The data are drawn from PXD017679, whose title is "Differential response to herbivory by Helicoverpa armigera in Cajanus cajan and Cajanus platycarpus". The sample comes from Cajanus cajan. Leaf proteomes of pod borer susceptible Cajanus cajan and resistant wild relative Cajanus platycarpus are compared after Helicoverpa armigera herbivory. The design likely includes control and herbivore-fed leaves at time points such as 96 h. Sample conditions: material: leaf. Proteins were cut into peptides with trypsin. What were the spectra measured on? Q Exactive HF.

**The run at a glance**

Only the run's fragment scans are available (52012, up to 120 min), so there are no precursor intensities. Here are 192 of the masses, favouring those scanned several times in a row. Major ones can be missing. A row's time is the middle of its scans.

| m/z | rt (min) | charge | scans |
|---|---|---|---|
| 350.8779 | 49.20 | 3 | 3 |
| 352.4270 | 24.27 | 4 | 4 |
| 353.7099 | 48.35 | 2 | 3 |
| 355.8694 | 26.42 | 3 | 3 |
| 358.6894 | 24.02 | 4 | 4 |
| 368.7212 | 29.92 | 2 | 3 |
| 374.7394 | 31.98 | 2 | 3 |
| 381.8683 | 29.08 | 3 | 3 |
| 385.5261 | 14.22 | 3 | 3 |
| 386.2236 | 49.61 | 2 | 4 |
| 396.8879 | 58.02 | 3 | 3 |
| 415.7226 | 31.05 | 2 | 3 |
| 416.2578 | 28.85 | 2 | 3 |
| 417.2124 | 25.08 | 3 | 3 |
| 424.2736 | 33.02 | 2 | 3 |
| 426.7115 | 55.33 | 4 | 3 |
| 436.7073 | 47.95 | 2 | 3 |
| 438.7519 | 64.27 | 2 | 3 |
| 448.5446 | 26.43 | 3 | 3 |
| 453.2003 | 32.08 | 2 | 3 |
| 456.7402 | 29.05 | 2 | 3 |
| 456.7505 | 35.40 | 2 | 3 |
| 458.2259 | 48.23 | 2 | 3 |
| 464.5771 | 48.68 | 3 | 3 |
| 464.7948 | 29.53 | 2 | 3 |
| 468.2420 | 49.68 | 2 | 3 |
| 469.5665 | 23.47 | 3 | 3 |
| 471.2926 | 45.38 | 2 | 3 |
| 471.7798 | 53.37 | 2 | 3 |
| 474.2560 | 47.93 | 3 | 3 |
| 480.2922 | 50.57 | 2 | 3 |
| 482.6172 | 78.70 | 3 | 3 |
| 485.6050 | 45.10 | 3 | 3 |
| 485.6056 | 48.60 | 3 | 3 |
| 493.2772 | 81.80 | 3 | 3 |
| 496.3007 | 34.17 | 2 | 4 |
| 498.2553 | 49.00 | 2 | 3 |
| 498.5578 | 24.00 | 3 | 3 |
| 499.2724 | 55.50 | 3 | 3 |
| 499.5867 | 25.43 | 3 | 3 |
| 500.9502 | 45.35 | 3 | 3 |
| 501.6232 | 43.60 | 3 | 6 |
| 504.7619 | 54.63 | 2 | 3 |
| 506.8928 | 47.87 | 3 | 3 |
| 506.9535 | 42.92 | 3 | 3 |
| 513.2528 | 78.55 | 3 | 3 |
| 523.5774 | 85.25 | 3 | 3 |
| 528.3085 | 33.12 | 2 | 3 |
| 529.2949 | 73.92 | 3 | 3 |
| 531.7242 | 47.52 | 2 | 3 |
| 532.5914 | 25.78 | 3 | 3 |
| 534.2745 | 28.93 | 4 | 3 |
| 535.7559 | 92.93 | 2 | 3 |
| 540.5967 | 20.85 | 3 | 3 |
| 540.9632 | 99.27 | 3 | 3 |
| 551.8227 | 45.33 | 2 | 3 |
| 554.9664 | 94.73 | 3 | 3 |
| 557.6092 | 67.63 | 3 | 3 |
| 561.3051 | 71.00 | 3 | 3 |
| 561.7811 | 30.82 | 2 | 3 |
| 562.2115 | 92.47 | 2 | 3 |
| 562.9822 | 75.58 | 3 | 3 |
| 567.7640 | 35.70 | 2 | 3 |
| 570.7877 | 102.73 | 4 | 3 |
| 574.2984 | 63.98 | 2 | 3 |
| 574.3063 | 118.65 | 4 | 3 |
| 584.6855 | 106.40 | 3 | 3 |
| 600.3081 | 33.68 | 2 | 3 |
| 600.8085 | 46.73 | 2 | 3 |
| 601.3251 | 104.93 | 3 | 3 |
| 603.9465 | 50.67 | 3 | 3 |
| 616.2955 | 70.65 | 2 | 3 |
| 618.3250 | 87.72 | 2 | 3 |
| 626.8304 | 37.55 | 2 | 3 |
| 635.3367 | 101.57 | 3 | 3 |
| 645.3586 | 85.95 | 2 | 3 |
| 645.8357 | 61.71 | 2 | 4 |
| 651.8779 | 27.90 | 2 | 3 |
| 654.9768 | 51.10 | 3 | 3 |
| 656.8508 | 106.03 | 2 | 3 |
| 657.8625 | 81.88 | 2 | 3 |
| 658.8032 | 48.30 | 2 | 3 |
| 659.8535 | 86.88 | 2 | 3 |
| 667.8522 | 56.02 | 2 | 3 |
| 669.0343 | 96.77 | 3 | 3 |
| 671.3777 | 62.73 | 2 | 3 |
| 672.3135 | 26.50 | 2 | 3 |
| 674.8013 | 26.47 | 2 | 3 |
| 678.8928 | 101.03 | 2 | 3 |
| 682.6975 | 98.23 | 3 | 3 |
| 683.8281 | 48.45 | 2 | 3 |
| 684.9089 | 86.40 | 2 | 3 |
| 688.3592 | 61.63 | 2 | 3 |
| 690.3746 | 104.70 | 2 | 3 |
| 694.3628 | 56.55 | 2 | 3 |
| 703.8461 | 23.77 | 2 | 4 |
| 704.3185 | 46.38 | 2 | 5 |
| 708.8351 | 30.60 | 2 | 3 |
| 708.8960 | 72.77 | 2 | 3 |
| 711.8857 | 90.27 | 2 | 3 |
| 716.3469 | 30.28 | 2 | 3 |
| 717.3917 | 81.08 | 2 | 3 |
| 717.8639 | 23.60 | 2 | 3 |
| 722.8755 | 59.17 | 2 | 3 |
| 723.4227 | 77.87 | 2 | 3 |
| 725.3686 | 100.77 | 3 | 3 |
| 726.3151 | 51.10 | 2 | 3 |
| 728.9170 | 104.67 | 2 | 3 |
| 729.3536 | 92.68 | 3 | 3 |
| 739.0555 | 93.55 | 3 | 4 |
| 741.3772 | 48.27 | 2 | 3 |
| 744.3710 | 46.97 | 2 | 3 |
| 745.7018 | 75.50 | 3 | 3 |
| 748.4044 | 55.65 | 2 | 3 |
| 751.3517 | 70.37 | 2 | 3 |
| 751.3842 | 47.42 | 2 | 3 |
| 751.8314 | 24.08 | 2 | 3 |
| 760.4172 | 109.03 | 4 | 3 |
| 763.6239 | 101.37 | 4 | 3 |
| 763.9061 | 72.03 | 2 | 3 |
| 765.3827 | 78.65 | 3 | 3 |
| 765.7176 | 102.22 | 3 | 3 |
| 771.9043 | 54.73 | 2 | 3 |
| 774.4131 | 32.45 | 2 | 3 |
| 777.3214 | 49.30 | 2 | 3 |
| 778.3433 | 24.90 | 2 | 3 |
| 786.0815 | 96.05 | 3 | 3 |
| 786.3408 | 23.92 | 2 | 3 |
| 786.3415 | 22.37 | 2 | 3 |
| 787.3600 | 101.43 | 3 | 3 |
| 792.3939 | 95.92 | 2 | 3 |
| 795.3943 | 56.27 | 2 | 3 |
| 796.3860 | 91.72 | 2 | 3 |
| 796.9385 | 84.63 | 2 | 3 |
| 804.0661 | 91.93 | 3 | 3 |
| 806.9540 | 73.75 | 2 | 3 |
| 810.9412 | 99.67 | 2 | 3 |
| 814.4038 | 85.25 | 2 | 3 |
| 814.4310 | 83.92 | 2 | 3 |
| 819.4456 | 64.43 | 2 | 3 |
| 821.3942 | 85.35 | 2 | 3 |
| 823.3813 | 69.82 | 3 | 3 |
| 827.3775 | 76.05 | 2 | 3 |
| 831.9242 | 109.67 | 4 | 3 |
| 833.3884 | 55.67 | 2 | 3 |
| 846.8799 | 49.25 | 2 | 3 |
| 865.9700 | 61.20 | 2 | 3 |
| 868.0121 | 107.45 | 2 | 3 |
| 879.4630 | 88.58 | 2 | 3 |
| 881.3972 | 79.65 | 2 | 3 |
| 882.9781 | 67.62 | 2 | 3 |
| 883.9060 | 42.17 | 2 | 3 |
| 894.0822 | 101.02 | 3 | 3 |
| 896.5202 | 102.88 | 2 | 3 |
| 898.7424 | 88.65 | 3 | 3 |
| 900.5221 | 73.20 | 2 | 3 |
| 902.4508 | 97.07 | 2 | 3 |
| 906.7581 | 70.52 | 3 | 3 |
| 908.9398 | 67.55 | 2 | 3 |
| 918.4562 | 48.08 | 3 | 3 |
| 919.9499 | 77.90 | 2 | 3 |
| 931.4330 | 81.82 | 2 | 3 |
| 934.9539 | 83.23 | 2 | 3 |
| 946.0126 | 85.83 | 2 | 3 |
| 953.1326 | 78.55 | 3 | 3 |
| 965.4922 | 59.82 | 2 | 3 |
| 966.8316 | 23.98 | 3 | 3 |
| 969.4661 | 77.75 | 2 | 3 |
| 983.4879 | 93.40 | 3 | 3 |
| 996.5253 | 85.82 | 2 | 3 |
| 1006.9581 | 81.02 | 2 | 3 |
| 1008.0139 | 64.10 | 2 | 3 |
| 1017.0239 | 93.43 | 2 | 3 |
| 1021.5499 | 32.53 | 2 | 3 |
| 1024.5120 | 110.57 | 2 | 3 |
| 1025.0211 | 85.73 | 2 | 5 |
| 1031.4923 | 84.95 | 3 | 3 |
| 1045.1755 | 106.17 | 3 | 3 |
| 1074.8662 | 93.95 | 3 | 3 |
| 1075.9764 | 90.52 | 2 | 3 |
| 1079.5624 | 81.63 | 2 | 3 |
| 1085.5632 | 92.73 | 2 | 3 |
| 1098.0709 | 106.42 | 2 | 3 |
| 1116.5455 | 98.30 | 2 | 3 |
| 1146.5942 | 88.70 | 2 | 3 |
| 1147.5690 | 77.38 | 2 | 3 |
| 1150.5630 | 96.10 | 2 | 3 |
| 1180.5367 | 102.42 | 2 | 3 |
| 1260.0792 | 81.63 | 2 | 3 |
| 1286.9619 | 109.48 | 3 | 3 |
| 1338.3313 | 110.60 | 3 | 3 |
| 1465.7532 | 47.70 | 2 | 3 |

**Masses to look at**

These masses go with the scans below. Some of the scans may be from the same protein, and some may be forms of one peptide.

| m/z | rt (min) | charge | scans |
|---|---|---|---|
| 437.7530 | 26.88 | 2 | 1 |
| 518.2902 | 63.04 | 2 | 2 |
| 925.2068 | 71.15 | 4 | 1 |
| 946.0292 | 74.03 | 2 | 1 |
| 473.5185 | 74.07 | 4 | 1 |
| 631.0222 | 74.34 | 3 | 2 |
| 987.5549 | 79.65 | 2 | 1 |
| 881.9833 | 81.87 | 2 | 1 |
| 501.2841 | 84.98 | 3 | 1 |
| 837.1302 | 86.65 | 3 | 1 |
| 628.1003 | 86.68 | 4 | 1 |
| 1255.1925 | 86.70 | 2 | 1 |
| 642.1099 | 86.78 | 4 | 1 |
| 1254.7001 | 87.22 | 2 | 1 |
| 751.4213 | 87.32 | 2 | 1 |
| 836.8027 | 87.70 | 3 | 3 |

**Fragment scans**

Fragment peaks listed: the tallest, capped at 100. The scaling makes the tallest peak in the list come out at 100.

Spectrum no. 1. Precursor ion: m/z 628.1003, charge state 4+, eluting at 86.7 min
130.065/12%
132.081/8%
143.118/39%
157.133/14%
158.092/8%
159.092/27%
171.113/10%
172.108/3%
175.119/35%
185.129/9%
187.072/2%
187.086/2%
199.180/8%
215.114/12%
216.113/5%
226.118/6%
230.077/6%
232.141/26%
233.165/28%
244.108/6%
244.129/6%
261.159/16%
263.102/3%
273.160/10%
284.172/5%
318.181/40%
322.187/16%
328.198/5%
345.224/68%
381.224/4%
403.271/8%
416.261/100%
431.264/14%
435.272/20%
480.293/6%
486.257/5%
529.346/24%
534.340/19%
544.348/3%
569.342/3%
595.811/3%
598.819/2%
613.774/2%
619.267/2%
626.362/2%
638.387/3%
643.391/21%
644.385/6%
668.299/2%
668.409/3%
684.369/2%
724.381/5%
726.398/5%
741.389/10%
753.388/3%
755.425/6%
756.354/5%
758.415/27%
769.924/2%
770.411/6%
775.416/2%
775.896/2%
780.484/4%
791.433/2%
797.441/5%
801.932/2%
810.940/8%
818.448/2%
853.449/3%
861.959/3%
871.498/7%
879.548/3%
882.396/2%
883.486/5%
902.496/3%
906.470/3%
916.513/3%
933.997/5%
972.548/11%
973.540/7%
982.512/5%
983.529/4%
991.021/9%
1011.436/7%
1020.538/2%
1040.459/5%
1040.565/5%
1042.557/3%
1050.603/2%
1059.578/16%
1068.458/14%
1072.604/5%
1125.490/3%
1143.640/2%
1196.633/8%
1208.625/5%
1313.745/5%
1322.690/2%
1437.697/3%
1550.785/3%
Ion assignments: y1 +R = 175.12 | y2 +G = 232.14 | y3 +I = 345.22 | y4 +A = 416.26 | y5 +L = 529.35 | y6 +N = 643.39 | y7 +N[Deamidated] = 758.42 | y8 +I = 871.50 | y9 +T = 972.55 | y10 +S = 1059.58 | y11 +H = 1196.63 | y11^2 = 598.82 | y15^2 = 797.44 | y16^2 +E = 861.96 | y18^2 +DK = 983.53 | b2 +GL = 171.11 | b3 +F = 318.18 | b4 +I = 431.26 | b5 +I = 544.35 | b8 +DKE = 916.51 | b9 +G = 973.54 | b10 +V = 1072.60 | b12 +IQ = 1313.75 | b17^2 = 934.00 | b18^2 +N = 991.02 | y1-17 = 158.09 | y2-17 = 215.11 | y3-17 = 328.20 | y6-17 = 626.36 | y7-17 = 741.39 | y10-17 = 1042.56 | y16-17^2 = 853.45 | b15-18^2 = 810.94 | b18-17^2 = 982.51 | a2 = 143.12 | a4 = 403.27 | int LA-28 = 157.13 | int LA = 185.13 | int EG = 187.07 | int N[Deamidated]N = 230.08 | int LF-28 = 233.17 | int DK = 244.13 | int LF = 261.16 | int IDKE = 486.26
Plausible peptides:
1. GLFIIDKEGVIQHSTIN[Deamidated]NLAIGR, 99%

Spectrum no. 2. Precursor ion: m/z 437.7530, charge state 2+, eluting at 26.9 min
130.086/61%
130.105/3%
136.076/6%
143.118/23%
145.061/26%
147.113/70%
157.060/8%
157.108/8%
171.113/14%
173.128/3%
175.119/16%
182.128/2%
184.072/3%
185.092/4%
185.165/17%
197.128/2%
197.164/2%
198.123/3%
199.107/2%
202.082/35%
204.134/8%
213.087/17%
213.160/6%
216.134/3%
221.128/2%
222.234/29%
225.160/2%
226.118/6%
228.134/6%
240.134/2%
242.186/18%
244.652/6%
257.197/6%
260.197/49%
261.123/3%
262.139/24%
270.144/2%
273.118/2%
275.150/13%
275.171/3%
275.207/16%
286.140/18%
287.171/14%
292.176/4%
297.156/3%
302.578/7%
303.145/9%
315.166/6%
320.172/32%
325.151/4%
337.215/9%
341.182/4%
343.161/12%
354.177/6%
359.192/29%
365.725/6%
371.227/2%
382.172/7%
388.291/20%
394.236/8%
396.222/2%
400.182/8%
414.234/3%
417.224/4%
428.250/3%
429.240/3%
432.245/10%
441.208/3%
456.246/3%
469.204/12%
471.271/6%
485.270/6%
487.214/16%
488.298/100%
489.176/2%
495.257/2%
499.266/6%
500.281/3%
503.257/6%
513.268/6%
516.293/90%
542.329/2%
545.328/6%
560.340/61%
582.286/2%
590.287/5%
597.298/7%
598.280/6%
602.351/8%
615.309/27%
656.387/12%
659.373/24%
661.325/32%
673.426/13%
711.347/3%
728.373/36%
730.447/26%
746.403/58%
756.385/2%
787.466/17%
Ion assignments: y1 +K = 147.11 | y2 +L = 260.20 | y4 +GD = 432.25 | y5 +L = 545.33 | y6 +G = 602.35 | y7 +G = 659.37 | y8 +S = 746.40 | b2 +KS = 216.13 | b6 = 500.28 | b7 +D = 615.31 | y1-17 = 130.09 | y2-18 = 242.19 | y4-18 = 414.23 | b2-18 = 198.12 | b2-17 = 199.11 | b7-18 = 597.30 | b7-17 = 598.28 | parent-17^2 = 429.24 | int SGG-18 = 184.07 | int SGG = 202.08 | int GGL = 228.13 | int LGD = 286.14 | int SGGL = 315.17 | int GLGD = 343.16
Plausible peptides:
1. KSGGLGDLK, 99%
Likely also present: RYPVPDK (2+), giving y2 = 262.14 | b2 = 320.17 | y3 = 359.19 | b3 = 417.22 | b4 = 516.29 | b6 = 728.37

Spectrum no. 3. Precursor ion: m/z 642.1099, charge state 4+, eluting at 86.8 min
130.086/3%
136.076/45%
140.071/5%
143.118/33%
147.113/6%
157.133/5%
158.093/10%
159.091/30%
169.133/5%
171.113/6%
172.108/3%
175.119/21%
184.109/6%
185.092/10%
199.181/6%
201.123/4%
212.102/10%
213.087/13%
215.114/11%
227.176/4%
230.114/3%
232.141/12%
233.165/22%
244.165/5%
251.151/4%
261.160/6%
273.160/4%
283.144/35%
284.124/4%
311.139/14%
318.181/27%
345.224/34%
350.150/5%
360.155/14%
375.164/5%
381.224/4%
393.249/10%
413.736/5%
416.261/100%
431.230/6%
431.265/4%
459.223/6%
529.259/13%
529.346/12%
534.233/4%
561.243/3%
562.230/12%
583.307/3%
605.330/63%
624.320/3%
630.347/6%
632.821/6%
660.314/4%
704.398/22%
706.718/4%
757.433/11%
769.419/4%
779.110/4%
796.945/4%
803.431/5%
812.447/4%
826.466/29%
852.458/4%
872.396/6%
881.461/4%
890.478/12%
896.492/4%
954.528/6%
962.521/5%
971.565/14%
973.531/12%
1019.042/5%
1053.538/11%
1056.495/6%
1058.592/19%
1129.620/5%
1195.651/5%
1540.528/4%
Against scan 1, this peptide measures about 56.04 Da heavier. Recurring here: that scan's b2, b3, b4, y1, y2, y3, y4 and y5. Moved by the same mass, divided by the ion's charge: that scan's b18^2 to 1019.04.
Ion assignments: y1 +R = 175.12 | y2 +G = 232.14 | y3 +I = 345.22 | y4 +A = 416.26 | y5 +L = 529.35 | y7 +NN = 757.43 | y9 +TI = 971.57 | y10 +S = 1058.59 | y11 +H = 1195.65 | y15^2 = 796.95 | b2 +GL = 171.11 | b3 +F = 318.18 | b4 +I = 431.27 | b8 = 973.53 | b10 +GV = 1129.62 | b18^2 = 1019.04 | y1-17 = 158.09 | y2-17 = 215.11 | y9-17 = 954.53 | y16-18^2 = 852.46 | b16-17^2 = 896.49 | a2 = 143.12 | int II-28 = 199.18 | int II = 227.18 | int LF-28 = 233.17 | int LF = 261.16
Plausible peptides:
1. GLFIIDK[Carbamidomethyl]EGVIQHSTINNLAIGR, 65%
2. GLFIIDKE[Carbamidomethyl]GVIQHSTINNLAIGR, 5%
The fragments leave the site open.

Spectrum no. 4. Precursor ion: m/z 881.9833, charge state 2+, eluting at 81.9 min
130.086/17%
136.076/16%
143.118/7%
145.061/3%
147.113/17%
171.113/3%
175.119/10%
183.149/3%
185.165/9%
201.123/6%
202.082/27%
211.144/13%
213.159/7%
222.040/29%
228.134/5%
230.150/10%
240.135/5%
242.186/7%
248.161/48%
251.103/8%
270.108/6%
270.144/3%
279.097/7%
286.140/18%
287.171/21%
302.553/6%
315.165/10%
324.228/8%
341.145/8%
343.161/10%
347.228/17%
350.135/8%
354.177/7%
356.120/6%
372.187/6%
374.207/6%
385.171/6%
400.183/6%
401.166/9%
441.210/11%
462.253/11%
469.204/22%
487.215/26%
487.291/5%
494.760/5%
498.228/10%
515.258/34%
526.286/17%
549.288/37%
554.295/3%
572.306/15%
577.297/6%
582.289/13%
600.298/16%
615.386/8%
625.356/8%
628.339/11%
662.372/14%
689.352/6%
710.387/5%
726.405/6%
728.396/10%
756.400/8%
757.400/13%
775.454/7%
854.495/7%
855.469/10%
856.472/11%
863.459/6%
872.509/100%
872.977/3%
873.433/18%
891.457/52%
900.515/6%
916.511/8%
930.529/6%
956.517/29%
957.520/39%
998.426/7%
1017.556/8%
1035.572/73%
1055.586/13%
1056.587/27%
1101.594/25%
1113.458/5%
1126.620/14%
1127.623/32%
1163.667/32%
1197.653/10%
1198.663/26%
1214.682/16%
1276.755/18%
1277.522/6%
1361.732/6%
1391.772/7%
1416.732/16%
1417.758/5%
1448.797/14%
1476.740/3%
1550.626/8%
Ion assignments: y1 +K = 147.11 | y2 +T = 248.16 | y3 +V = 347.23 | y4 +D = 462.25 | y5 +S = 549.29 | y6 +I = 662.37 | y7 +L = 775.45 | y8 +P = 872.51 | y9 +Y = 1035.57 | y10 +K = 1163.67 | y11 +L = 1276.76 | y12 +D = 1391.77 | y13 +G = 1448.80 | b2 +SG = 145.06 | b3 +G = 202.08 | b4 +L = 315.17 | b5 +G = 372.19 | b6 +D = 487.22 | b7 +L = 600.30 | b8 +K = 728.40 | b9 +Y = 891.46 | b10^2 +P = 494.76 | b11 +L = 1101.59 | b12 +I = 1214.68 | b14 +SD = 1416.73 | y1-17 = 130.09 | y2-18 = 230.15 | y8-18 = 854.50 | y9-18 = 1017.56 | b5-18 = 354.18 | b6-18 = 469.20 | b7-18 = 582.29 | b8-18 = 710.39 | b12-17 = 1197.65 | a4 = 287.17 | a7 = 572.31 | a9 = 863.46 | parent-18^2 = 872.98 | int GL-28 = 143.12 | int GL = 171.11 | int PL-28 = 183.15 | int IS = 201.12 | int PL = 211.14 | int GGL = 228.13 | int LK = 242.19 | int PLI = 324.23 | int GLGD = 343.16 | int YPL = 374.21 | int YPLI = 487.29 | int PLISD = 526.29 | int PLISDV = 625.36 | imm(Y) = 136.08
Plausible peptides:
1. SGGLGDLKYPLISDVTK, 99%
Likely also present: DGIDYAAVTVQLPGGER (2+), giving y1 = 175.12 | b3 = 286.14 | b4 = 401.17 | y5 = 515.26 | y6 = 628.34 | y7 = 756.40 | y8 = 855.47 | y9 = 956.52 | y10 = 1055.59 | y11 = 1126.62

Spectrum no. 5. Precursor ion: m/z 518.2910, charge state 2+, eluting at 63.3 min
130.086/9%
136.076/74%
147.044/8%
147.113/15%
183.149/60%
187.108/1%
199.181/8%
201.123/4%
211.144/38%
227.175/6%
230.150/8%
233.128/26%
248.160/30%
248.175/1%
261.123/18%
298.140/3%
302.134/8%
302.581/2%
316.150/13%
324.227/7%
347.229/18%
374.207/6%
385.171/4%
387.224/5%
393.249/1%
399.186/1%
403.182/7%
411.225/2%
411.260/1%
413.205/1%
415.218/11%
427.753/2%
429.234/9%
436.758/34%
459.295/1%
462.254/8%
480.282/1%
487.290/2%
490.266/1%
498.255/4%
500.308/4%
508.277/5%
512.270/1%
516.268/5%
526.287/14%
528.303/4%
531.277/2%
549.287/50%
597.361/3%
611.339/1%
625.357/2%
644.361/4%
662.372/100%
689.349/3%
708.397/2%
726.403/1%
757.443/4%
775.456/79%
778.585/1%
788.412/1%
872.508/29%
Against scan 4, this peptide measures about 727.38 Da lighter. Shared peaks include that scan's y1, y2, y3, y4, y5, y6, y7 and y8. Shifted by that mass: scan 4's b11 to 374.21 (b3 here), b12 to 487.29 (b4 here), b14 to 689.35 (b6 here).
Ion assignments: y1 +K = 147.11 | y2 +T = 248.16 | y3 +V = 347.23 | y4 +D = 462.25 | y5 +S = 549.29 | y6 +I = 662.37 | y7 +L = 775.46 | y8 +P = 872.51 | y8^2 = 436.76 | b2 +YP = 261.12 | b3 +L = 374.21 | b4 +I = 487.29 | b6 +SD = 689.35 | b7 +V = 788.41 | y1-17 = 130.09 | y2-18 = 230.15 | y5-18 = 531.28 | y6-18 = 644.36 | y7-18 = 757.44 | y8-18^2 = 427.75 | a2 = 233.13 | a4 = 459.30 | int PL-28 = 183.15 | int LI-28 = 199.18 | int IS = 201.12 | int PL = 211.14 | int LI = 227.18 | int ISD-18 = 298.14 | int SDV = 302.13 | int ISD = 316.15 | int PLI = 324.23 | int SDVT = 403.18 | int PLIS = 411.26 | int ISDV = 415.22 | int LISD = 429.23 | int PLISD = 526.29 | int PLISDV = 625.36 | imm(Y) = 136.08
Plausible peptides:
1. YPLISDVTK, 99%

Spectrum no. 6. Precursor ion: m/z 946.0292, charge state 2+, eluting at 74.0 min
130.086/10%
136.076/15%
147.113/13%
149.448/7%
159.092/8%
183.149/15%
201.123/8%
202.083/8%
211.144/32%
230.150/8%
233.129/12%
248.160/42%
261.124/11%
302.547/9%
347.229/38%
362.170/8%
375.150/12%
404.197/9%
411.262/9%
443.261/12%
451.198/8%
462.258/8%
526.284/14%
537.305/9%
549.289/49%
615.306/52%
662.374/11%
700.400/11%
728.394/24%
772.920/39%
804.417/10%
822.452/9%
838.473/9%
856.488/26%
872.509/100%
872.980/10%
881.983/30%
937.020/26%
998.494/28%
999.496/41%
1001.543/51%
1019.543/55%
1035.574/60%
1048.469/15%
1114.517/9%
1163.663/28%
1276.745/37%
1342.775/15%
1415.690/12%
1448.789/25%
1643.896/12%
Against scan 4, the neutral mass is about 128.09 Da heavier. Shared peaks include that scan's y4, y5, y6, y8, y9, y10, y11 and y13. Shifted by that mass: scan 4's b4 to 443.26 (b5 here), b6 to 615.31 (b7 here), b7 to 728.39 (b8 here), b8 to 856.49 (b9 here), b9 to 1019.54 (b10 here).
Ion assignments: y1 +K = 147.11 | y2 +T = 248.16 | y3 +V = 347.23 | y4 +D = 462.26 | y5 +S = 549.29 | y6 +I = 662.37 | y8 +PL = 872.51 | y9 +Y = 1035.57 | y10 +K = 1163.66 | y11 +L = 1276.75 | y13 +GD = 1448.79 | y16^2 +GGL = 838.47 | y17^2 +S = 881.98 | b5 = 443.26 | b7 +GD = 615.31 | b8 +L = 728.39 | b9 +K = 856.49 | b10 +Y = 1019.54 | b13 +PLI = 1342.78 | b15^2 +SD = 772.92 | b16 +V = 1643.90 | b16^2 = 822.45 | b17^2 +T = 872.98 | y1-17 = 130.09 | y2-18 = 230.15 | b10-18 = 1001.54 | a8 = 700.40 | parent-18^2 = 937.02 | int PL-28 = 183.15 | int IS = 201.12 | int SGG = 202.08 | int PL = 211.14 | int YP-28 = 233.13 | int YP = 261.12 | int PLIS = 411.26 | int PLISD = 526.28 | imm(Y) = 136.08
Plausible peptides:
1. KSGGLGDLKYPLISDVTK, 99%

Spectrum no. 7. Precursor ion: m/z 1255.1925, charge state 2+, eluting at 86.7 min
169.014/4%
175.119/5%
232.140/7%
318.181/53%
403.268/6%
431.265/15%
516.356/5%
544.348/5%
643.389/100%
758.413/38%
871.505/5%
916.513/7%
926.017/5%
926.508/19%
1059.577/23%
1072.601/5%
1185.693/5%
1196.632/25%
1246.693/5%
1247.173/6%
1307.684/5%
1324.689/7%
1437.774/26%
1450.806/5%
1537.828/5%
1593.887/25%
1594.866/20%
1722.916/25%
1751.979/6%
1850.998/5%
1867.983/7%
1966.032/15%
The same neutral mass as scan 1, at another charge and at about the same time. Shared peaks include that scan's b10, y1, y2, y6, y7, y8, y10 and y11.
Ion assignments: y1 +R = 175.12 | y2 +G = 232.14 | y6 = 643.39 | y7 +N[Deamidated] = 758.41 | y8 +I = 871.51 | y10 +ST = 1059.58 | y11 +H = 1196.63 | y12 +Q = 1324.69 | y13 +I = 1437.77 | y15 +GV = 1593.89 | y16 +E = 1722.92 | y17 +K = 1851.00 | y17^2 = 926.02 | y18 +D = 1966.03 | b3 +GLF = 318.18 | b4 +I = 431.27 | b5 +I = 544.35 | b8 +DKE = 916.51 | b10 +GV = 1072.60 | b11 +I = 1185.69 | b13 +QH = 1450.81 | b14 +S = 1537.83 | b16 +TI = 1751.98 | y12-17 = 1307.68 | a4 = 403.27 | a5 = 516.36 | parent-17^2 = 1246.69
Plausible peptides:
1. GLFIIDKEGVIQHSTIN[Deamidated]NLAIGR, 98%

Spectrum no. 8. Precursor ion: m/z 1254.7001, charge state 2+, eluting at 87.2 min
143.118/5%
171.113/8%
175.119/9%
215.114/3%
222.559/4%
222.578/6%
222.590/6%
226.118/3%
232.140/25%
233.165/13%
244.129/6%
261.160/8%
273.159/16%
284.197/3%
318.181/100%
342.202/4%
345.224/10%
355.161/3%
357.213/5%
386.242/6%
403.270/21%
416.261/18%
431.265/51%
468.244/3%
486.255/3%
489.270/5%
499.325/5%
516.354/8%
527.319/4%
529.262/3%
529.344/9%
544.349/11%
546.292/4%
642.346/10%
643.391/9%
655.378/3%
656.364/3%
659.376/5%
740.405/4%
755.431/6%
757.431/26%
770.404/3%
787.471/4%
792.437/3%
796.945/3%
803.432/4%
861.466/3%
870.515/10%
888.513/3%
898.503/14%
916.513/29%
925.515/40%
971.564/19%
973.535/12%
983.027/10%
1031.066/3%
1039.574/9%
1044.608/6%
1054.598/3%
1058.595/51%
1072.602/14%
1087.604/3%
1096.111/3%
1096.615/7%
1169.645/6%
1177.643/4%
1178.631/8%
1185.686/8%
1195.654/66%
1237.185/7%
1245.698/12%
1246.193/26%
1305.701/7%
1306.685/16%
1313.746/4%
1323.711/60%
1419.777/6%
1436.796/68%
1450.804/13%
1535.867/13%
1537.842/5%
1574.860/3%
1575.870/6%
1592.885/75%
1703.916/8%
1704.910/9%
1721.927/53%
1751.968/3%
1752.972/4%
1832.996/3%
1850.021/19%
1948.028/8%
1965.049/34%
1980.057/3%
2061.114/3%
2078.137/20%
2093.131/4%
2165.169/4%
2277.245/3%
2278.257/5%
Relative to scan 7, this peptide measures about 0.98 Da lighter. Shared peaks include scan 7's b10, b11, b13, b14, b16, y1, y2 and y6. Moved by the same mass: scan 7's y7 to 757.43, y8 to 870.52, y10 to 1058.60, y11 to 1195.65, y12 to 1323.71.
Ion assignments: y1 +R = 175.12 | y2 +G = 232.14 | y3 +I = 345.22 | y4 +A = 416.26 | y5 +L = 529.34 | y6 +N = 643.39 | y7 +N = 757.43 | y8 +I = 870.52 | y9 +T = 971.56 | y10 +S = 1058.60 | y11 +H = 1195.65 | y12 +Q = 1323.71 | y13 +I = 1436.80 | y14 +V = 1535.87 | y15 +G = 1592.89 | y15^2 = 796.95 | y16 +E = 1721.93 | y16^2 = 861.47 | y17 +K = 1850.02 | y17^2 = 925.52 | y18 +D = 1965.05 | y18^2 = 983.03 | y19 +I = 2078.14 | y19^2 = 1039.57 | y20^2 +I = 1096.11 | y21^2 +F = 1169.65 | b2 +GL = 171.11 | b3 +F = 318.18 | b4 +I = 431.27 | b5 +I = 544.35 | b6 +D = 659.38 | b7 +K = 787.47 | b8 +E = 916.51 | b9 +G = 973.54 | b10 +V = 1072.60 | b11 +I = 1185.69 | b12 +Q = 1313.75 | b13 +H = 1450.80 | b14 +S = 1537.84 | b16 +TI = 1751.97 | b18 +NN = 1980.06 | b19 +L = 2093.13 | b21 +AI = 2277.25 | y2-17 = 215.11 | y7-17 = 740.41 | y11-18 = 1177.64 | y11-17 = 1178.63 | y12-18 = 1305.70 | y12-17 = 1306.69 | y13-17 = 1419.78 | y15-17 = 1575.87 | y16-18 = 1703.92 | y16-17 = 1704.91 | y17-17 = 1833.00 | y18-17 = 1948.03 | y19-17 = 2061.11 | y19-17^2 = 1031.07 | y20-17^2 = 1087.60 | b8-18 = 898.50 | b10-18 = 1054.60 | a2 = 143.12 | a4 = 403.27 | a5 = 516.35 | a8 = 888.51 | a10 = 1044.61 | parent-18^2 = 1245.70 | parent-17^2 = 1246.19 | int LF-28 = 233.17 | int DK = 244.13 | int LF = 261.16 | int IID = 342.20 | int IDK = 357.21 | int IDKE = 486.26 | int FIID = 489.27 | y20^2+i = 1096.62 | b16+i = 1752.97 | b21+i = 2278.26
Plausible peptides:
1. GLFIIDKEGVIQHSTINNLAIGR, 99%

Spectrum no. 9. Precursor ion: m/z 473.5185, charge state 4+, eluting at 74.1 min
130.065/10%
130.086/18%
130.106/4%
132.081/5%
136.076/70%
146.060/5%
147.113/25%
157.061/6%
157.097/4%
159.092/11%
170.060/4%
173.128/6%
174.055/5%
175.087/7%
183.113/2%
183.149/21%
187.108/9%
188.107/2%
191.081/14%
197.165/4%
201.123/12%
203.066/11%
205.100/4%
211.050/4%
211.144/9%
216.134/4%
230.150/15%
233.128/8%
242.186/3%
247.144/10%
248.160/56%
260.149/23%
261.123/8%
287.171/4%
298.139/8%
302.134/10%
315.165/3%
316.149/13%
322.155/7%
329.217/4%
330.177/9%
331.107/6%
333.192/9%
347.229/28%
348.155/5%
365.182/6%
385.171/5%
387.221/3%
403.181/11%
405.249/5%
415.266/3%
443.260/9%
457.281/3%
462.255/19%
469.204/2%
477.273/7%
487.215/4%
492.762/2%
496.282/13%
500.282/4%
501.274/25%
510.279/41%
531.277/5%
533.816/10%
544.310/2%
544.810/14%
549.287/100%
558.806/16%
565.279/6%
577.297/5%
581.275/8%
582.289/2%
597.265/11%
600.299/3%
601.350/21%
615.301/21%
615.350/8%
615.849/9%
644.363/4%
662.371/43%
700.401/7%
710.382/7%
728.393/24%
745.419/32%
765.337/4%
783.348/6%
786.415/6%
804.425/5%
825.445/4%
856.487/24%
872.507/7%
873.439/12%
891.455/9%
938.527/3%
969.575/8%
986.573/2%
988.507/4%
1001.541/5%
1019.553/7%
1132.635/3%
The same neutral mass as scan 6, at another charge and at about the same time. The peaks in common include scan 6's b10, y1, y2, y3, y4, y5, y6 and y8.
Ion assignments: y1 +K = 147.11 | y2 +T = 248.16 | y3 +V = 347.23 | y4 +D = 462.26 | y5 +S = 549.29 | y6 +I = 662.37 | y8 +PL = 872.51 | b2 +KS = 216.13 | b4 +GG = 330.18 | b5 +L = 443.26 | b6 +G = 500.28 | b8 +DL = 728.39 | b9 +K = 856.49 | b10 +Y = 1019.55 | b10^2 = 510.28 | b11^2 +P = 558.81 | b12^2 +L = 615.35 | b14^3 +IS = 477.27 | y1-17 = 130.09 | y2-18 = 230.15 | y3-18 = 329.22 | y5-18 = 531.28 | y6-18 = 644.36 | b8-18 = 710.38 | b10-18 = 1001.54 | b10-18^2 = 501.27 | a5 = 415.27 | a8 = 700.40 | int IS-28 = 173.13 | int IS-18 = 183.11 | int PL-28 = 183.15 | int IS = 201.12 | int SD = 203.07 | int PL = 211.14 | int YP-28 = 233.13 | int LK = 242.19 | int YP = 261.12 | int ISD-18 = 298.14 | int SDV = 302.13 | int SGGL = 315.17 | int ISD = 316.15 | int SDVT = 403.18 | int LKY = 405.25 | imm(Y) = 136.08 | b12^2+i = 615.85
Plausible peptides:
1. KSGGLGDLKYPLISDVTK, 99%

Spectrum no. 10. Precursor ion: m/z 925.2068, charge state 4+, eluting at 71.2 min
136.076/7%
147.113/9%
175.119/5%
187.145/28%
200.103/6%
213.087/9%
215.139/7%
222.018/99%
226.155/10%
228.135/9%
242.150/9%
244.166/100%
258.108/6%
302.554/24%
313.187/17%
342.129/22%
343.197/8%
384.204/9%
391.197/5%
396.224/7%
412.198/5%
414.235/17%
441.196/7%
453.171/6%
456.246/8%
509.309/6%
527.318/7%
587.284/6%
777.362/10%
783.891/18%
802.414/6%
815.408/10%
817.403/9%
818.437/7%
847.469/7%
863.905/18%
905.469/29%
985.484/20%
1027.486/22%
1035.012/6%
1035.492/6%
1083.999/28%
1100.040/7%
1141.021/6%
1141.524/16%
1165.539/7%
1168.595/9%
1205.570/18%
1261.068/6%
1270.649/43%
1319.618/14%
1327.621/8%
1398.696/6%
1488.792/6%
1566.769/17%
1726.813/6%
Ion assignments: y1 +K = 147.11 | y2 +P = 244.17 | y4 +PD = 456.25 | y7 +SMK = 802.41 | y11 = 1270.65 | y16^2 = 905.47 | y17^2 +C[Carbamidomethyl] = 985.48 | y18^2 +V = 1035.01 | y21^2 +PDE = 1205.57 | b2 +TL = 215.14 | b3 +Q = 343.20 | b4 +A = 414.24 | b5 +L = 527.32 | b7 +QY = 818.44 | y2-18 = 226.16 | b4-18 = 396.22 | b5-18 = 509.31 | a2 = 187.15 | int QA = 200.10 | int PD = 213.09 | int VQ = 228.14 | int LQ = 242.15 | int QE = 258.11 | int LQA = 313.19 | int PDE = 342.13 | int QYV = 391.20 | int PAGW = 412.20 | int PDEV = 441.20 | imm(Y) = 136.08
Plausible peptides:
1. TLQALQYVQENPDEVC[Carbamidomethyl]PAGWKPGEK[Carbamidomethyl]SMKPDPK, 35%

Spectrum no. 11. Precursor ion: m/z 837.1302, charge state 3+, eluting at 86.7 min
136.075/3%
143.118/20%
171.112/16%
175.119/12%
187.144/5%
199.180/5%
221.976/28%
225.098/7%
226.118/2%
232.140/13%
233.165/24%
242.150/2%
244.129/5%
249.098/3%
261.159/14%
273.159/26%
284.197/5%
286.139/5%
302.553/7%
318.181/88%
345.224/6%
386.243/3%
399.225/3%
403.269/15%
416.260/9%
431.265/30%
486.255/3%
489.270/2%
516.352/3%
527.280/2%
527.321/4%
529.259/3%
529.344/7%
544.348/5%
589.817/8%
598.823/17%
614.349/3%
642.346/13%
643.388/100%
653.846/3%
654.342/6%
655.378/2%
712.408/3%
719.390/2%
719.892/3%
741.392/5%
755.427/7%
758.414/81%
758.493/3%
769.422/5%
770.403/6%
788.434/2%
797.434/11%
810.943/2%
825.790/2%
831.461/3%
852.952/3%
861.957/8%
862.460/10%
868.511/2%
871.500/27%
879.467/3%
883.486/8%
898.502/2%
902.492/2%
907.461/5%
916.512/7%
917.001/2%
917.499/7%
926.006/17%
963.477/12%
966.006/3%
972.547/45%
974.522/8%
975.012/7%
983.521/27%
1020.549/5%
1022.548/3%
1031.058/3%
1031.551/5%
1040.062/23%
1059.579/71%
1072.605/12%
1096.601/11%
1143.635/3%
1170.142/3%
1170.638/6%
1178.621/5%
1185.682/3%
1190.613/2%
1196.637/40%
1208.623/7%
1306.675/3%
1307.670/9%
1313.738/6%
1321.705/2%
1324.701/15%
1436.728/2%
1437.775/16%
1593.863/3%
The same neutral mass as scan 7, in a different charge state and at about the same time. The peaks in common include scan 7's y7, y8, y10, y11, y12, y13, y15 and y17^2.
Ion assignments: y1 +R = 175.12 | y2 +G = 232.14 | y3 +I = 345.22 | y4 +A = 416.26 | y5 +L = 529.34 | y6 +N = 643.39 | y7 +N[Deamidated] = 758.41 | y8 +I = 871.50 | y9 +T = 972.55 | y10 +S = 1059.58 | y11 +H = 1196.64 | y11^2 = 598.82 | y12 +Q = 1324.70 | y13 +I = 1437.78 | y13^2 = 719.39 | y15 +GV = 1593.86 | y15^2 = 797.43 | y16^2 +E = 861.96 | y17^2 +K = 926.01 | y18^2 +D = 983.52 | y19^2 +I = 1040.06 | y20^2 +I = 1096.60 | y21^2 +F = 1170.14 | b2 +GL = 171.11 | b3 +F = 318.18 | b4 +I = 431.27 | b5 +I = 544.35 | b8 +DKE = 916.51 | b10 +GV = 1072.61 | b11 +I = 1185.68 | b12 +Q = 1313.74 | b14^2 +HS = 769.42 | y7-17 = 741.39 | y11-18 = 1178.62 | y11-18^2 = 589.82 | y12-18 = 1306.68 | y12-17 = 1307.67 | y12-18^2 = 653.85 | y12-17^2 = 654.34 | y15-18^2 = 788.43 | y16-18^2 = 852.95 | y17-18^2 = 917.00 | y17-17^2 = 917.50 | y18-18^2 = 974.52 | y18-17^2 = 975.01 | y19-18^2 = 1031.06 | y19-17^2 = 1031.55 | b8-18 = 898.50 | b15-18^2 = 810.94 | a2 = 143.12 | a4 = 403.27 | a5 = 516.35 | parent-17^3 = 831.46 | int HS = 225.10 | int LF-28 = 233.17 | int IQ = 242.15 | int DK = 244.13 | int LF = 261.16 | int EGV = 286.14 | int EGVI = 399.23 | int IDKE = 486.26 | int FIID = 489.27 | y13^2+i = 719.89 | y16^2+i = 862.46 | y21^2+i = 1170.64
Plausible peptides:
1. GLFIIDKEGVIQHSTIN[Deamidated]NLAIGR, 98%

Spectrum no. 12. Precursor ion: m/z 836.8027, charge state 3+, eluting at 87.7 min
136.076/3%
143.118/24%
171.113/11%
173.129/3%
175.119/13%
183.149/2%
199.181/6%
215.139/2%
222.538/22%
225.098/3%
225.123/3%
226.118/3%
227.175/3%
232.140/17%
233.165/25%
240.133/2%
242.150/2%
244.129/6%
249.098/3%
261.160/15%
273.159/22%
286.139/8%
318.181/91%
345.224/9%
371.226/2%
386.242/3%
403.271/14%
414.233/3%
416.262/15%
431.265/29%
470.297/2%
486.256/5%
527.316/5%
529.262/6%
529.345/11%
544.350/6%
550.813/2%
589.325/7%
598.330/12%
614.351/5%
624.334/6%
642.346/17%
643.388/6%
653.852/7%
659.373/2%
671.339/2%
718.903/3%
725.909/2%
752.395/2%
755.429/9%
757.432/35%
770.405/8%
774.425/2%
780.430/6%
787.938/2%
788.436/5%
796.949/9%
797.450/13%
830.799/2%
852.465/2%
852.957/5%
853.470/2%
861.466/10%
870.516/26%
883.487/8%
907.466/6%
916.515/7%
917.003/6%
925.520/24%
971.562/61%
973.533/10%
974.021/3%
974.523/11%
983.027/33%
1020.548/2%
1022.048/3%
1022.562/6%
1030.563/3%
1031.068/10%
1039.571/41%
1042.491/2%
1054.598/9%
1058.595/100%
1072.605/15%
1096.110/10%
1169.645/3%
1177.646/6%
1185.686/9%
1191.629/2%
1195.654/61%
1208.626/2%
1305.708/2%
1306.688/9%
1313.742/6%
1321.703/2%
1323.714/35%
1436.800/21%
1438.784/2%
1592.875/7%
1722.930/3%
The same neutral mass as scan 8, at another charge and at about the same time. Recurring here: scan 8's y15, y15^2, y16^2, y17^2, y18^2, y19^2, y20^2 and y21^2.
Ion assignments: y1 +R = 175.12 | y2 +G = 232.14 | y3 +I = 345.22 | y4 +A = 416.26 | y5 +L = 529.35 | y6 +N = 643.39 | y7 +N = 757.43 | y8 +I = 870.52 | y9 +T = 971.56 | y10 +S = 1058.60 | y11 +H = 1195.65 | y11^2 = 598.33 | y12 +Q = 1323.71 | y13 +I = 1436.80 | y13^2 = 718.90 | y15 +GV = 1592.88 | y15^2 = 796.95 | y16^2 +E = 861.47 | y17^2 +K = 925.52 | y18^2 +D = 983.03 | y19^2 +I = 1039.57 | y20^2 +I = 1096.11 | y21^2 +F = 1169.65 | b2 +GL = 171.11 | b3 +F = 318.18 | b4 +I = 431.27 | b5 +I = 544.35 | b6 +D = 659.37 | b8 +KE = 916.52 | b9 +G = 973.53 | b10 +V = 1072.61 | b11 +I = 1185.69 | b12 +Q = 1313.74 | b13^2 +H = 725.91 | y11-18 = 1177.65 | y11-18^2 = 589.33 | y12-18 = 1305.71 | y12-17 = 1306.69 | y12-17^2 = 653.85 | y15-18^2 = 787.94 | y15-17^2 = 788.44 | y16-18^2 = 852.47 | y16-17^2 = 852.96 | y17-17^2 = 917.00 | y18-18^2 = 974.02 | y18-17^2 = 974.52 | y19-18^2 = 1030.56 | y19-17^2 = 1031.07 | b10-18 = 1054.60 | a2 = 143.12 | a4 = 403.27 | parent-18^3 = 830.80 | int II-28 = 199.18 | int TI = 215.14 | int HS = 225.10 | int II = 227.18 | int LF-28 = 233.17 | int IQ = 242.15 | int DK = 244.13 | int LF = 261.16 | int EGV = 286.14 | int KEGV = 414.23 | int IIDK = 470.30 | int IDKE = 486.26 | y15^2+i = 797.45
Plausible peptides:
1. GLFIIDKEGVIQHSTINNLAIGR, 99%

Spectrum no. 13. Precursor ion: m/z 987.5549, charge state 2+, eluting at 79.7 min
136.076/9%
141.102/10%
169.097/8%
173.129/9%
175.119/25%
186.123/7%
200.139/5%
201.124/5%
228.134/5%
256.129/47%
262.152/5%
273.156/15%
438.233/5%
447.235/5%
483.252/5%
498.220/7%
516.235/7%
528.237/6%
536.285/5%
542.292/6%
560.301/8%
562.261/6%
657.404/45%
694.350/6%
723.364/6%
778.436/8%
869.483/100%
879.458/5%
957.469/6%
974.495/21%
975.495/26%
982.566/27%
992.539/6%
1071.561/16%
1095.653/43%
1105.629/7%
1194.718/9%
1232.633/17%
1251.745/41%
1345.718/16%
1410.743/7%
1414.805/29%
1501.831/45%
Ion assignments: y1 +R = 175.12 | y6 = 657.40 | y8 +PD = 869.48 | y9 +I = 982.57 | y10 +L = 1095.65 | y11 +V = 1194.72 | y12 +G = 1251.75 | y13 +Y = 1414.81 | y14 +S = 1501.83 | b2 +SI = 201.12 | b5 +SK[Carbamidomethyl]S = 560.30 | b6 +Y = 723.36 | b8 +GV = 879.46 | b9 +L = 992.54 | b10 +I = 1105.63 | b5-18 = 542.29 | a2 = 173.13 | int SK[Carbamidomethyl] = 273.16 | imm(Y) = 136.08
Plausible peptides:
1. SISK[Carbamidomethyl]SYGVLIPDQGIALR, 75%

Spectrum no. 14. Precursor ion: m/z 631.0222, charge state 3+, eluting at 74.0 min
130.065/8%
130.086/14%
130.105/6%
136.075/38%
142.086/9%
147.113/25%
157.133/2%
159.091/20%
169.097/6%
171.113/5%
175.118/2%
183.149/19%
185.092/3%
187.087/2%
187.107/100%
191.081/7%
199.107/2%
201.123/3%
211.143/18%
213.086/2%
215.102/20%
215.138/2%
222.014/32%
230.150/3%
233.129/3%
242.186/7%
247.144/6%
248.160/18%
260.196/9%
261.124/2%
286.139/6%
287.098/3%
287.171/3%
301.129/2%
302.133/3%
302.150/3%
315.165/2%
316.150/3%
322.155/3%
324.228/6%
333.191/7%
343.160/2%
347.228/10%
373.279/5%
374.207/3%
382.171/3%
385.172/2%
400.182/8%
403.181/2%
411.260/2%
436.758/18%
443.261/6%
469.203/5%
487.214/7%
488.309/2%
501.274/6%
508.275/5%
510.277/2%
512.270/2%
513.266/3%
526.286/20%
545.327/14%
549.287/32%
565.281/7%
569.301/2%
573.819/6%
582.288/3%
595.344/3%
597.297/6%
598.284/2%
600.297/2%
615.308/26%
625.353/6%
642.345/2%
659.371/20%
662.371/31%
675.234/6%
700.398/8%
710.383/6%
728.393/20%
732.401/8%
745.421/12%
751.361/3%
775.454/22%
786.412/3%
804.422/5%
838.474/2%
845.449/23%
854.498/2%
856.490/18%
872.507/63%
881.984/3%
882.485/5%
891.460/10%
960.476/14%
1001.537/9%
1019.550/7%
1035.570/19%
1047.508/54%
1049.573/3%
Same neutral mass as scan 9, in a different charge state and at about the same time. Recurring here: that scan's b10, b10^2, y1, y2, y3, y5, y6 and y8.
Ion assignments: y1 +K = 147.11 | y2 +T = 248.16 | y3 +V = 347.23 | y5 +SD = 549.29 | y6 +I = 662.37 | y7 +L = 775.45 | y8 +P = 872.51 | y8^2 = 436.76 | y9 +Y = 1035.57 | y17^2 = 881.98 | b5 = 443.26 | b7 +GD = 615.31 | b8 +L = 728.39 | b9 +K = 856.49 | b10 +Y = 1019.55 | b10^2 = 510.28 | y1-17 = 130.09 | y2-18 = 230.15 | y8-18 = 854.50 | y10-17^2 = 573.82 | b2-17 = 199.11 | b7-18 = 597.30 | b7-17 = 598.28 | b8-18 = 710.38 | b10-18 = 1001.54 | b10-18^2 = 501.27 | a8 = 700.40 | int GL = 171.11 | int PL-28 = 183.15 | int DV-28 = 187.11 | int IS = 201.12 | int PL = 211.14 | int DV = 215.10 | int YP-28 = 233.13 | int LK = 242.19 | int YP = 261.12 | int LGD = 286.14 | int SDV = 302.13 | int SGGL = 315.17 | int ISD = 316.15 | int PLI = 324.23 | int GLGD = 343.16 | int YPL = 374.21 | int SDVT = 403.18 | int PLIS = 411.26 | int PLISD = 526.29 | int PLISDV = 625.35 | imm(Y) = 136.08 | y17^2+i = 882.49
Plausible peptides:
1. KSGGLGDLKYPLISDVTK, 99%

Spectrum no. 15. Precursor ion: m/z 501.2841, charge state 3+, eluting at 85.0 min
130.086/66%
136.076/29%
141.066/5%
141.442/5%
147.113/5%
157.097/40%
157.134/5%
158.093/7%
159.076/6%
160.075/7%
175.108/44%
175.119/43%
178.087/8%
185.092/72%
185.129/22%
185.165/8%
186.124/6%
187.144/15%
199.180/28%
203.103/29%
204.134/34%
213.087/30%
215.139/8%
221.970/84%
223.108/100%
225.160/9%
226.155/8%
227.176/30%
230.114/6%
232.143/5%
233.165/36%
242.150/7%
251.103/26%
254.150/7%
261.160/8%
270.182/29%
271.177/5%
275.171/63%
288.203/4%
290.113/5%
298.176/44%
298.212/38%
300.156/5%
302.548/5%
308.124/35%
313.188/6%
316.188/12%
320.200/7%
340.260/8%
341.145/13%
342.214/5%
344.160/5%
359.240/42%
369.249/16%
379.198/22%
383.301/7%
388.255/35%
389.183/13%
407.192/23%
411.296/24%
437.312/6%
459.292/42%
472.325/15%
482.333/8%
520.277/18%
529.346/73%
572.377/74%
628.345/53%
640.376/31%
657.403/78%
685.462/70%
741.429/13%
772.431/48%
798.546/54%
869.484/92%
Ion assignments: y1 +R = 175.12 | y2 +L = 288.20 | y3 +A = 359.24 | y4 +I = 472.33 | y5 +G = 529.35 | y6 +Q = 657.40 | y7 +D = 772.43 | y8 +P = 869.48 | b2 +SY = 251.10 | b3 +G = 308.12 | b4 +V = 407.19 | b5 +L = 520.28 | y1-17 = 158.09 | y2-17 = 271.18 | y3-17 = 342.21 | y6-17 = 640.38 | b3-18 = 290.11 | b4-18 = 389.18 | a2 = 223.11 | a4 = 379.20 | int GIA = 242.15 | int GVL = 270.18 | int IAL = 298.21 | int PDQ = 341.15 | imm(Y) = 136.08
Plausible peptides:
1. SYGVLIPDQGIALR, 99%
Likely also present: TTLLLALAGK (2+), giving y1 = 147.11 | b2 = 203.10 | y2 = 204.13 | y3 = 275.17 | b3 = 316.19 | y4 = 388.26 | y5 = 459.29 | y6 = 572.38 | y7 = 685.46 | y8 = 798.55

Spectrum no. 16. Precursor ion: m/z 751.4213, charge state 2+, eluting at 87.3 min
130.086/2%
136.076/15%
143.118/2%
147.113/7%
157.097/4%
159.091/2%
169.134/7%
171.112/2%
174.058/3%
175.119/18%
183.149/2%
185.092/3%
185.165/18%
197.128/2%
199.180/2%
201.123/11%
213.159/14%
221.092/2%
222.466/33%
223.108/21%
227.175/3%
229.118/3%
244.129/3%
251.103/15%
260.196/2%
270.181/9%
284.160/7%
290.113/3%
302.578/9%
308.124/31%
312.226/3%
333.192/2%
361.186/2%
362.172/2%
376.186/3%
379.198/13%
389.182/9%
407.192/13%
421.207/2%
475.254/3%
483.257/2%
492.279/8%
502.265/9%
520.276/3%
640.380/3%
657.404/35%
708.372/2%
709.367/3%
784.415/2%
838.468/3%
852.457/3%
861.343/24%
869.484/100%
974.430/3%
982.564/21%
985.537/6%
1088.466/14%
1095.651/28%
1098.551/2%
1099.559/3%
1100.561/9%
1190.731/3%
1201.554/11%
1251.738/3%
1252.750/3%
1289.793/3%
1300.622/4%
Same neutral mass as scan 15, in a different charge state, but 2 min later. Recurring here: scan 15's b2, b3, b4, b5, y1, y6 and y8.
Ion assignments: y1 +R = 175.12 | y6 = 657.40 | y8 +PD = 869.48 | y9 +I = 982.56 | y10 +L = 1095.65 | y12 +GV = 1251.74 | b2 +SY = 251.10 | b3 +G = 308.12 | b4 +V = 407.19 | b5 +L = 520.28 | y6-17 = 640.38 | y8-17 = 852.46 | b3-18 = 290.11 | b4-18 = 389.18 | b5-18 = 502.27 | a2 = 223.11 | a4 = 379.20 | a5 = 492.28 | int GI-28 = 143.12 | int GV = 157.10 | int GI = 171.11 | int VL-28 = 185.17 | int LI-28 = 199.18 | int VL = 213.16 | int YG = 221.09 | int LI = 227.18 | int GVL = 270.18 | imm(Y) = 136.08 | y12+i = 1252.75
Plausible peptides:
1. SYGVLIPDQGIALR, 99%

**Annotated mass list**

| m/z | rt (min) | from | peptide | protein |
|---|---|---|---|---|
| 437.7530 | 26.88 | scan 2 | KSGGLGDLK | thioredoxin-dependent peroxiredoxin (A0A151U3D7) |
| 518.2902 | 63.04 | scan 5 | YPLISDVTK | thioredoxin-dependent peroxiredoxin (A0A151U3D7) |
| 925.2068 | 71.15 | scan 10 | TLQALQYVQENPDEVC[Carbamidomethyl]PAGWKPGEK[Carbamidomethyl]SMKPDPK (only a guess) | thioredoxin-dependent peroxiredoxin (A0A151U3D7), if the peptide is right |
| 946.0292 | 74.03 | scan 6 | KSGGLGDLKYPLISDVTK | thioredoxin-dependent peroxiredoxin (A0A151U3D7) |
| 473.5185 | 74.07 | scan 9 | KSGGLGDLKYPLISDVTK | thioredoxin-dependent peroxiredoxin (A0A151U3D7) |
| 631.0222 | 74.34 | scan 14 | KSGGLGDLKYPLISDVTK | thioredoxin-dependent peroxiredoxin (A0A151U3D7) |
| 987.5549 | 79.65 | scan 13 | SISK[Carbamidomethyl]SYGVLIPDQGIALR (uncertain) | thioredoxin-dependent peroxiredoxin (A0A151U3D7), if the peptide is right |
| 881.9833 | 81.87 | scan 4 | SGGLGDLKYPLISDVTK | thioredoxin-dependent peroxiredoxin (A0A151U3D7) |
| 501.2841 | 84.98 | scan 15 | SYGVLIPDQGIALR | thioredoxin-dependent peroxiredoxin (A0A151U3D7) |
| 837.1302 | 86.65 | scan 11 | GLFIIDKEGVIQHSTIN[Deamidated]NLAIGR | thioredoxin-dependent peroxiredoxin (A0A151U3D7) |
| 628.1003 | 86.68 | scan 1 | GLFIIDKEGVIQHSTIN[Deamidated]NLAIGR | thioredoxin-dependent peroxiredoxin (A0A151U3D7) |
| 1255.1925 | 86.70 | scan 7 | GLFIIDKEGVIQHSTIN[Deamidated]NLAIGR | thioredoxin-dependent peroxiredoxin (A0A151U3D7) |
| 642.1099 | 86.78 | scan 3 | GLFIIDK[Carbamidomethyl]EGVIQHSTINNLAIGR (uncertain) | thioredoxin-dependent peroxiredoxin (A0A151U3D7), if the peptide is right |
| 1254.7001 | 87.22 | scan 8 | GLFIIDKEGVIQHSTINNLAIGR | thioredoxin-dependent peroxiredoxin (A0A151U3D7) |
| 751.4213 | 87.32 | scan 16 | SYGVLIPDQGIALR | thioredoxin-dependent peroxiredoxin (A0A151U3D7) |
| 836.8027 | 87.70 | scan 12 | GLFIIDKEGVIQHSTINNLAIGR | thioredoxin-dependent peroxiredoxin (A0A151U3D7) |

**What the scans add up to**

- Scans 1, 2, 4, 5, 6, 7, 8, 9, 11, 12, 14, 15 and 16: 6 peptides of thioredoxin-dependent peroxiredoxin (KK1_006499, A0A151U3D7). These scans cover residues 154-171 and 176-212 of its 260 residues. Scans 3, 10 and 13 may belong here too.